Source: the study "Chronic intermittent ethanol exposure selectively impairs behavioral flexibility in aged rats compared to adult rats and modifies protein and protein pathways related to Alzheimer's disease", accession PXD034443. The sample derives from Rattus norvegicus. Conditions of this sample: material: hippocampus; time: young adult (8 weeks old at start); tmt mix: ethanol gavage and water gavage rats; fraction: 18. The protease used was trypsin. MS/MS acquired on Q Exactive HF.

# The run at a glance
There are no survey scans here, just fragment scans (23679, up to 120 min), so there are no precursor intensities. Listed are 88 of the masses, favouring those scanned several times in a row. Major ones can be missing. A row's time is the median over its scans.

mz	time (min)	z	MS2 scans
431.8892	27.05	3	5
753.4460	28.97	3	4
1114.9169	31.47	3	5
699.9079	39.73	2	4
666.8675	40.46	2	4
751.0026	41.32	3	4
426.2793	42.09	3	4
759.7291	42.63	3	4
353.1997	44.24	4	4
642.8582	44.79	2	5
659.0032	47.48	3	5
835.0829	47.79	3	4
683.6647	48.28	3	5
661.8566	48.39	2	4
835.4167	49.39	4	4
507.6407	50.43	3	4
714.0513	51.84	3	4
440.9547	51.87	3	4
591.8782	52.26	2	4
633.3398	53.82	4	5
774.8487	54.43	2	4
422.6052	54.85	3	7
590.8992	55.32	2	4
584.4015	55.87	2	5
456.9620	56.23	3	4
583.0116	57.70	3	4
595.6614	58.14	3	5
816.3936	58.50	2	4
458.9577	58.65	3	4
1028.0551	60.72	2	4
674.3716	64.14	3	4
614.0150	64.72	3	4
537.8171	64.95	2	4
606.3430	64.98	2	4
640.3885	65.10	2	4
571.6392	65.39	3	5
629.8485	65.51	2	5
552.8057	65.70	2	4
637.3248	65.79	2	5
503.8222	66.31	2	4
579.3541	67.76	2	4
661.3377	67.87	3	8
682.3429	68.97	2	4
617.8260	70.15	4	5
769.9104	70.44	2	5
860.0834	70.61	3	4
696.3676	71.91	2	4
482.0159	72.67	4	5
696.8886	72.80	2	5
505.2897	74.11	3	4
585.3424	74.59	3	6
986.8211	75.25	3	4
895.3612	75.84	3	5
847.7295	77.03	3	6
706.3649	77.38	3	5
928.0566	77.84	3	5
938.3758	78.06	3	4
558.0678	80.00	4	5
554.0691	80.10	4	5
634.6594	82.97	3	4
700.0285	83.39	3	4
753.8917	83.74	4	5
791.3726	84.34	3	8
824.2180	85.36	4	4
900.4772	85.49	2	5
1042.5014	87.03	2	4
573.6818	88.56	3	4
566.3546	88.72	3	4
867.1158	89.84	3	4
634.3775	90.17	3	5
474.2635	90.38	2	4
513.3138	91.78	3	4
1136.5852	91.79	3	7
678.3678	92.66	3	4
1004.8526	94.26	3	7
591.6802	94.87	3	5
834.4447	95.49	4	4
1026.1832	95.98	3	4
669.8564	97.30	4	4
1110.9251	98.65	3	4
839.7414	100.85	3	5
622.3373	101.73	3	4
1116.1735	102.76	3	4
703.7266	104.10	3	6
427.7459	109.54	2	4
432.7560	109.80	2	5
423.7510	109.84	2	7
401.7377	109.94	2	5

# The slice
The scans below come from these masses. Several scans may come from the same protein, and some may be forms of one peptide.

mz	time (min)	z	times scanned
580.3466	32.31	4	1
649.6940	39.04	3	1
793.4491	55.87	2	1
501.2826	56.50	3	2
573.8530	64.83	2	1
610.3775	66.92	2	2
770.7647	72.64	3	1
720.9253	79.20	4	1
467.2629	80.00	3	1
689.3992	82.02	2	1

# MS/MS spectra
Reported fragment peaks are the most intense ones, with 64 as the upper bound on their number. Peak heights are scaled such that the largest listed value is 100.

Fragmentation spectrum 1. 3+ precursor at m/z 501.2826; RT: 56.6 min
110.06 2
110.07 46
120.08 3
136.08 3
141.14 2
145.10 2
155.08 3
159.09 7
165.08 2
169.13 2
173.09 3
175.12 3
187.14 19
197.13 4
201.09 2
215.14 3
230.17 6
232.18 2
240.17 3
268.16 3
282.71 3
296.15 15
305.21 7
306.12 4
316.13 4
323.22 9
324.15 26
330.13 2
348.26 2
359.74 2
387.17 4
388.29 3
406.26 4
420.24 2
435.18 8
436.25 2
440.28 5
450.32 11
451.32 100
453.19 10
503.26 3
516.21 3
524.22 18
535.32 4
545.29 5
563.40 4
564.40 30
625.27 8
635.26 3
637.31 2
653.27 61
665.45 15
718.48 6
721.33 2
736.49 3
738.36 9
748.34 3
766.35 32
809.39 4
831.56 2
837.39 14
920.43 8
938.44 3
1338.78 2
Ions assigned:
451.32 → y1
653.27 → b5
110.07 → imm(H)
766.35 → b6
564.40 → y2
324.15 → b2
187.14 → int(TL-CO)
524.22 → b4
665.45 → y3
296.15 → a2
837.39 → b7
453.19 → b3
738.36 → a6
920.43 → b8-H2O
625.27 → a5
435.18 → b3-H2O
159.09 → imm(W)
305.21 → whole tag
718.48 → y4-H2O
316.13 → int(WE)
197.13 → int(TL-H2O)
387.17 → int(WEA)
809.39 → a7
155.08 → int(AT-H2O)
173.09 → int(AT)
516.21 → int(WEAE)
635.26 → b5-H2O
282.71 → y2 2+
736.49 → y4
748.34 → b6-H2O
215.14 → int(TL)
938.44 → b8
145.10 → int(AT-CO)
359.74 → y4-H2O 2+
330.13 → int(EAE)
831.56 → y5-H2O
201.09 → int(EA)
Suggested sequence: HWEAELATLK(tmtpro)
Confidence: 99%

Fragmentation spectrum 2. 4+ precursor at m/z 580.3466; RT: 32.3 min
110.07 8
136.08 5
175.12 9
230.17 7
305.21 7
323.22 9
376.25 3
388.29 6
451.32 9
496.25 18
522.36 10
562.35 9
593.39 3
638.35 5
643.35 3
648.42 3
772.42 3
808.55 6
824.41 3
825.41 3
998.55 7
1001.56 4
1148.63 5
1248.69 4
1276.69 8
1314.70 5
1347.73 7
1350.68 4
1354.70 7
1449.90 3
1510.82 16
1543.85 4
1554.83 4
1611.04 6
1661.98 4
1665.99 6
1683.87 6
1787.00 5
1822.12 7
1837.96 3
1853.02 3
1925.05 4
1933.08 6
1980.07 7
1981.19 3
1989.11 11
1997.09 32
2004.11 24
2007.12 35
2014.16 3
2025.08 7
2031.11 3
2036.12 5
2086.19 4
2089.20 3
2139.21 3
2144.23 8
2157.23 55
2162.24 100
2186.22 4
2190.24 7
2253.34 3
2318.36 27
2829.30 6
Ions assigned:
2318.36 → p
496.25 → y4
1510.82 → y11
175.12 → y1
305.21 → whole tag
808.55 → b2
1611.04 → b7
1314.70 → y9
136.08 → imm(Y)
376.25 → b1
1981.19 → b11
Suggested sequence: (tmtpro)-AK(tmtpro)PVSSK(tmtpro)PDSAYR
Confidence: 90%

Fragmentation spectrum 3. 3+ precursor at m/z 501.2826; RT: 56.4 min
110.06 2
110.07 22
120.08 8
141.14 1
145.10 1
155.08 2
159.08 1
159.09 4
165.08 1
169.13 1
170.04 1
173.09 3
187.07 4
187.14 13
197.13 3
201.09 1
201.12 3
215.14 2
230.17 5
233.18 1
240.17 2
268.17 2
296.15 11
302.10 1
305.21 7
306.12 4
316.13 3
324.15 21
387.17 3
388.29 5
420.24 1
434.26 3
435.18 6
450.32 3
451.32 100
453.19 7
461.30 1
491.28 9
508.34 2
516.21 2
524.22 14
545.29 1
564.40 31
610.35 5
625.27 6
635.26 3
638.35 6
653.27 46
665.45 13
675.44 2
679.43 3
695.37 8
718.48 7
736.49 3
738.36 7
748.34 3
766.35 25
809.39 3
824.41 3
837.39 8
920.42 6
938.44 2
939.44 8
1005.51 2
Same precursor as scan 1 and at about the same time. Recurring here: scan 1's b5, b6, b7, b8, y1, y2, y3 and y4.
Ions assigned:
451.32 → y1
653.27 → b5
564.40 → y2
766.35 → b6
110.07 → imm(H)
324.15 → b2
524.22 → b4
665.45 → y3
187.14 → int(TL-CO)
296.15 → a2
837.39 → b7
453.19 → b3
305.21 → whole tag
718.48 → y4-H2O
738.36 → a6
920.42 → b8-H2O
625.27 → a5
435.18 → b3-H2O
159.09 → imm(W)
809.39 → a7
316.13 → int(WE)
197.13 → int(TL-H2O)
635.26 → b5-H2O
736.49 → y4
387.17 → int(WEA)
173.09 → int(AT)
748.34 → b6-H2O
516.21 → int(WEAE)
938.44 → b8
155.08 → int(AT-H2O)
215.14 → int(TL)
145.10 → int(AT-CO)
201.09 → int(EA)
Suggested sequence: HWEAELATLK(tmtpro)
Confidence: 99%

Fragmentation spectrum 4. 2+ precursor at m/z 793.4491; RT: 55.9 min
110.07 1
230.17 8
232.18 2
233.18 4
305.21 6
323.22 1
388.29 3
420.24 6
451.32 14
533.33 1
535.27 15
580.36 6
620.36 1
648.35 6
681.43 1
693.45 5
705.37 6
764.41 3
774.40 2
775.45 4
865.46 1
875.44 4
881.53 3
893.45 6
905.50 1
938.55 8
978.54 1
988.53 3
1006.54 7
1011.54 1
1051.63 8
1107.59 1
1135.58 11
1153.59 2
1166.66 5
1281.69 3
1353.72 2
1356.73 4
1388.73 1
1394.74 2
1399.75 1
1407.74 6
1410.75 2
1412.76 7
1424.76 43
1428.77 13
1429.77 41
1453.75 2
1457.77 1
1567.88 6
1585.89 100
Ions assigned:
1585.89 → p
535.27 → b2
451.32 → y1
1135.58 → b8
1051.63 → y7
938.55 → y6
1006.54 → b7
580.36 → y2
648.35 → b3
420.24 → b1
305.21 → whole tag
705.37 → b4
893.45 → b6
693.45 → y3
1166.66 → y8
875.44 → b6-H2O
881.53 → y5
988.53 → b7-H2O
774.40 → b5-H2O
978.54 → a7
1107.59 → a8
865.46 → a6
620.36 → a3
Suggested sequence: (tmtpro)-DDLGSTLEK(tmtpro)
Confidence: 99%

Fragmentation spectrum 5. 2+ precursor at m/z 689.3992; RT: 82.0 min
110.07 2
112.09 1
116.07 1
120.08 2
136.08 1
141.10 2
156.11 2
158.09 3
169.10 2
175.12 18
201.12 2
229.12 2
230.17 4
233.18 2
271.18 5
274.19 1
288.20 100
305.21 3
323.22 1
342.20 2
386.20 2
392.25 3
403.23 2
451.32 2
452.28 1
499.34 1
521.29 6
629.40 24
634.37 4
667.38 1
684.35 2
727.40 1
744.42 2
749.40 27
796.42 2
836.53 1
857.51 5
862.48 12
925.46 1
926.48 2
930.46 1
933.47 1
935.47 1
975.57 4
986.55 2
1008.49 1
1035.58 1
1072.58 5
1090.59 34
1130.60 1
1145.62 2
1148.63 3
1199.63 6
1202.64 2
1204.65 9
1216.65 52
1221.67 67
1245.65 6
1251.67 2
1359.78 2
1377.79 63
Ions assigned:
288.20 → y2
1377.79 → p
1090.59 → b7
749.40 → b4
629.40 → y5
175.12 → y1
862.48 → b5
521.29 → b2
1072.58 → b7-H2O
271.18 → y2-NH3
857.51 → y7
634.37 → b3
975.57 → b6
392.25 → b1
158.09 → y1-NH3
305.21 → whole tag
201.12 → int(LD-CO)
744.42 → y6
986.55 → y8
403.23 → y3
386.20 → y3-NH3
229.12 → int(LD)
342.20 → int(LDL)
727.40 → y6-NH3
112.09 → imm(R-NH3)
Suggested sequence: (tmtpro)-SELDLLDIR
Confidence: 60%
Competing matches: (tmtpro)-SEIDLLDIR (confidence 40%)

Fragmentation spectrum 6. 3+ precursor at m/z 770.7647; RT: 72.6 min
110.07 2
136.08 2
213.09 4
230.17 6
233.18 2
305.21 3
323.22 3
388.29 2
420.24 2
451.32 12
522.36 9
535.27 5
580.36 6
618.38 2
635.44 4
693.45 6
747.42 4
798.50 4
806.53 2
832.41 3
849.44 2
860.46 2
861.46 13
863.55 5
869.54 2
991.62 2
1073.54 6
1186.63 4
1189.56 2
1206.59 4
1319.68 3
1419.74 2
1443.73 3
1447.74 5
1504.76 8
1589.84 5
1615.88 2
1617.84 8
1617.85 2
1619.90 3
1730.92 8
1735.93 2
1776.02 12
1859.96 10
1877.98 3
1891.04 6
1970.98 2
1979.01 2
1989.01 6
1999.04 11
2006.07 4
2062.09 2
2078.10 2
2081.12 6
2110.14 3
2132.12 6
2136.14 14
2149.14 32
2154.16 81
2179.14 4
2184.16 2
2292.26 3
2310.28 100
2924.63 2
Ions assigned:
2310.28 → p
1776.02 → y13
451.32 → y1
1859.96 → b14
1504.76 → b11
1730.92 → b13
1617.84 → b12
1891.04 → y14
580.36 → y2
693.45 → y3
1447.74 → b10
535.27 → b2
1589.84 → a12
863.55 → y5
1206.59 → b8
305.21 → whole tag
1319.68 → b9
832.41 → b5-NH3
420.24 → b1
1189.56 → b8-NH3
1419.74 → a10
849.44 → b5
991.62 → y6
806.53 → y4
Suggested sequence: (tmtpro)-DDTGRVEELQGLLEK(tmtpro)
Confidence: 99%
Likely also present: (tmtpro)-LAEENPDLQEAYIAK(tmtpro)/3 at m/z 771.43, with y2 522.36, b3 618.38, y3 635.44, b4 747.42, y4 798.50, b5 861.46, y5 869.54, b7 1073.54, b8 1186.63, b10 1443.73

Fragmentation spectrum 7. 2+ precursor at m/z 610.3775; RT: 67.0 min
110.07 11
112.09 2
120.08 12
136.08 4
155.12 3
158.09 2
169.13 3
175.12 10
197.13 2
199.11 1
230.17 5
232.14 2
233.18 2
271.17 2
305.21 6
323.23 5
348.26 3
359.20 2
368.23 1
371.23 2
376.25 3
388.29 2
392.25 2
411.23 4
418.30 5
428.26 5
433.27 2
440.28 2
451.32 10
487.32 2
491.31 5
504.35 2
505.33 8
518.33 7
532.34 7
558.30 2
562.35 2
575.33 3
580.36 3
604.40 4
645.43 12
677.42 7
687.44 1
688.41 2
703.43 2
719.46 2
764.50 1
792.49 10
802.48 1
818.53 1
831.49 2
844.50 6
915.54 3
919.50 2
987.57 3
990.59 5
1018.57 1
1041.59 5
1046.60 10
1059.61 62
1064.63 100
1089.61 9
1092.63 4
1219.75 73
Ions assigned:
1219.75 → p
120.08 → imm(F)
645.43 → b4
792.49 → b5
175.12 → y1
532.34 → b3
844.50 → y8
305.21 → whole tag
428.26 → y4
411.23 → y4-NH3
376.25 → b1
575.33 → y5
348.26 → a1
688.41 → y6
433.27 → b2
504.35 → a3
158.09 → y1-NH3
558.30 → y5-NH3
112.09 → imm(R-NH3)
232.14 → y2
764.50 → a5
Suggested sequence: (tmtpro)-AGVIFPVGR
Confidence: 99%

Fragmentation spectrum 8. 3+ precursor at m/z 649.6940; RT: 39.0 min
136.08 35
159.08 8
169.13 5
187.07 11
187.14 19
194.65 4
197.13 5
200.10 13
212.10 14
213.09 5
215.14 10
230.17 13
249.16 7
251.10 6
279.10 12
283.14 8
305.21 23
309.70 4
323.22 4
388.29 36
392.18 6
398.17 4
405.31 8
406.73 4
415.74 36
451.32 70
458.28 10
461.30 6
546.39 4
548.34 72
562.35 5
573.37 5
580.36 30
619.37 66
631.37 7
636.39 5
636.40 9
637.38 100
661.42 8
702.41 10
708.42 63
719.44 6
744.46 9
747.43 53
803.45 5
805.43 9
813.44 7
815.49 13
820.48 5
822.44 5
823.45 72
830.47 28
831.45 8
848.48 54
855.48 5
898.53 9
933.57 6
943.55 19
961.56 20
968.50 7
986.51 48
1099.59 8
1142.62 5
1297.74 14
Ions assigned:
637.38 → y3
548.34 → b2
823.45 → y5
451.32 → y1
619.37 → b3
708.42 → y4
848.48 → b5
747.43 → b4
986.51 → y6
415.74 → b5-H2O 2+
136.08 → imm(Y)
580.36 → y2
830.47 → b5-H2O
305.21 → whole tag
961.56 → b6
943.55 → b6-H2O
187.14 → int(TL-CO)
200.10 → int(AQ)
279.10 → int(YD)
187.07 → int(DA)
215.14 → int(TL)
805.43 → y5-H2O
831.45 → b5-NH3
405.31 → a1
1099.59 → y7
159.08 → int(DA-CO)
968.50 → y6-H2O
719.44 → a4
933.57 → a6
251.10 → int(YD-CO)
392.18 → int(LYD)
562.35 → y2-H2O
820.48 → a5
197.13 → int(TL-H2O)
Suggested sequence: K(tmtpro)DAQTLYDAGEK(tmtpro)
Confidence: 95%

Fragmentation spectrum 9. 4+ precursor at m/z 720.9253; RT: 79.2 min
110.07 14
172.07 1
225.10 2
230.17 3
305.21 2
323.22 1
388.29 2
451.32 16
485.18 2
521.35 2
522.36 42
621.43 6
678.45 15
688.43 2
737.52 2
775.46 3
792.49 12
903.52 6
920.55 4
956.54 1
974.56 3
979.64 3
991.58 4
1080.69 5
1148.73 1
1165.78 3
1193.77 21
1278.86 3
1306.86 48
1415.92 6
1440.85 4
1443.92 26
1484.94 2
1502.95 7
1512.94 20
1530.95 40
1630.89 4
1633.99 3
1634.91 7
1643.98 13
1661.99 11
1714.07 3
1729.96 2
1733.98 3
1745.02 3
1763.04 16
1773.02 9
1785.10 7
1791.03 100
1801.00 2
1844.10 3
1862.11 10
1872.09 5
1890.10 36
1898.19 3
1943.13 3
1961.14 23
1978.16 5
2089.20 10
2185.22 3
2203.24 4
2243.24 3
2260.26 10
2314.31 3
Ions assigned:
1791.03 → b10
1306.86 → b6
522.36 → y2
1530.95 → b8
1890.10 → b11
1443.92 → b7
1961.14 → b12
1193.77 → b5
1512.94 → b8-H2O
1763.04 → a10
451.32 → y1
678.45 → y4
110.07 → imm(H)
1643.98 → b9-H2O
792.49 → y5
1661.99 → b9
2260.26 → b15
1862.11 → a11
2089.20 → b13
1773.02 → b10-H2O
1502.95 → a8
621.43 → y3
1415.92 → a7
903.52 → y6-NH3
1080.69 → b4
1872.09 → b11-H2O
991.58 → y7
920.55 → y6
2203.24 → b14
1440.85 → p 2+
1633.99 → a9
2185.22 → b14-H2O
979.64 → b3
1165.78 → a5
1943.13 → b12-H2O
775.46 → y5-NH3
2243.24 → b15-NH3
974.56 → y7-NH3
1278.86 → a6
305.21 → whole tag
485.18 → int(HSME)
1801.00 → y14
737.52 → b1
225.10 → int(HS)
172.07 → int(NG)
Suggested sequence: (tmtpro)-K(tmtpro)LETLLHSMEVAQNGVAK(tmtpro)
Confidence: 99%

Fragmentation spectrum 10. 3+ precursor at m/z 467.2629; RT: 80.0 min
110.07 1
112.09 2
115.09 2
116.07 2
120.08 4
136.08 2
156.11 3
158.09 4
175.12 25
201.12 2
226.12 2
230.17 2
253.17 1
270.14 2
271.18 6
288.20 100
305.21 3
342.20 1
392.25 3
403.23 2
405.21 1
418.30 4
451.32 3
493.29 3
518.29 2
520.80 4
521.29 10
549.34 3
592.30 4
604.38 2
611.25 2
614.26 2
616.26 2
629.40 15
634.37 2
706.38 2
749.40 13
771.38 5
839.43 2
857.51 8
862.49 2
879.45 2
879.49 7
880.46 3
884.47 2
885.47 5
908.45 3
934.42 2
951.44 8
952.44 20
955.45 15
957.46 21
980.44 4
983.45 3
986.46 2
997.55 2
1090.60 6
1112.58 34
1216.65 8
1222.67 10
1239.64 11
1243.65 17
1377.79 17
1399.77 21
Ions assigned:
288.20 → y2
1112.58 → b7
175.12 → y1
1399.77 → p
629.40 → y5
521.29 → b2
879.49 → y7
271.18 → y2-NH3
771.38 → b4
158.09 → y1-NH3
392.25 → b1
493.29 → a2
305.21 → whole tag
112.09 → imm(R-NH3)
884.47 → b5
634.37 → b3
997.55 → b6
403.23 → y3
342.20 → int(LLD)
Suggested sequence: (tmtpro)-SEIDLLDIR and a sodium ion in place of a proton (+21.982 Da), position not fixed by the fragments
Confidence: 45%
Competing matches: (tmtpro)-SELDLLDIR plus a sodium ion in place of a proton (+21.982 Da), site not determined (confidence 45%)

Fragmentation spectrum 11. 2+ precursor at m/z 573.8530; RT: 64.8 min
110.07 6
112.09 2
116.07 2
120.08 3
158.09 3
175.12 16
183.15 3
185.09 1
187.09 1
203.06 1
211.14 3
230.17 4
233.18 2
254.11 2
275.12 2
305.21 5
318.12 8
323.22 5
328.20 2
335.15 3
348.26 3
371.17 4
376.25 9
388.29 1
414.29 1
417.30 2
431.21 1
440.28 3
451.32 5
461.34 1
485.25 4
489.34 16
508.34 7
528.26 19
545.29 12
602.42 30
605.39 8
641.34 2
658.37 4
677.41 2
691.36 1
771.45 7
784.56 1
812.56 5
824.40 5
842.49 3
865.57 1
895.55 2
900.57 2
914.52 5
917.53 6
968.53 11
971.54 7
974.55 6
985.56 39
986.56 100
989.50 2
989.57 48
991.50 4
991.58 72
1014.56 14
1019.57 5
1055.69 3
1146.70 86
Ions assigned:
1146.70 → p
602.42 → b3
528.26 → y4-NH3
489.34 → b2
175.12 → y1
545.29 → y4
376.25 → b1
318.12 → y2-NH3
771.45 → y6
305.21 → whole tag
812.56 → b5
658.37 → y5
371.17 → int(PLC(cam))
158.09 → y1-NH3
335.15 → y2
348.26 → a1
641.34 → y5-NH3
112.09 → imm(R-NH3)
431.21 → y3-NH3
784.56 → a5
461.34 → a2
Suggested sequence: (tmtpro)-ALLPLC(cam)R
Confidence: 98%

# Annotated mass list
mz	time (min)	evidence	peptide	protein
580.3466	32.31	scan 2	(tmtpro)-AK(tmtpro)PVSSK(tmtpro)PDSAYR	Acsl3
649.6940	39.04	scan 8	K(tmtpro)DAQTLYDAGEK(tmtpro)	Anxa3
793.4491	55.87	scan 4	(tmtpro)-DDLGSTLEK(tmtpro)	a variant or close relative of Macroh2a1
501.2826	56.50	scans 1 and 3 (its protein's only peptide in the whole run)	HWEAELATLK(tmtpro)	Homer1 (rests on one peptide)
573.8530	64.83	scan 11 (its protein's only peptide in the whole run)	(tmtpro)-ALLPLC(cam)R	Dusp15 (rests on one peptide)
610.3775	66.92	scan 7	(tmtpro)-AGVIFPVGR	Macroh2a1
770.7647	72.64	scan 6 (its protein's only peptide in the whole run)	(tmtpro)-DDTGRVEELQGLLEK(tmtpro)	Ppfia4 (rests on one peptide)
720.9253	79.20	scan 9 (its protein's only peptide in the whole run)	(tmtpro)-K(tmtpro)LETLLHSMEVAQNGVAK(tmtpro)	Snph (rests on one peptide)
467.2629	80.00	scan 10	(tmtpro)-SEIDLLDIR with a sodium ion in place of a proton (+21.982 Da); the site is not settled (I or L uncertain)	Anxa3
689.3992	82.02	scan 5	(tmtpro)-SELDLLDIR (I or L uncertain)	Anxa3

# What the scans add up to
- Scans 4 and 7: 2 peptides of Core histone macro-H2A.1 (Macroh2a1, Q02874) or of its close relatives.
- Scans 5, 8 and 10: 3 peptides of Annexin A3 (Anxa3, P14669). These scans cover residues 178-189 and 281-289 of its 324 residues.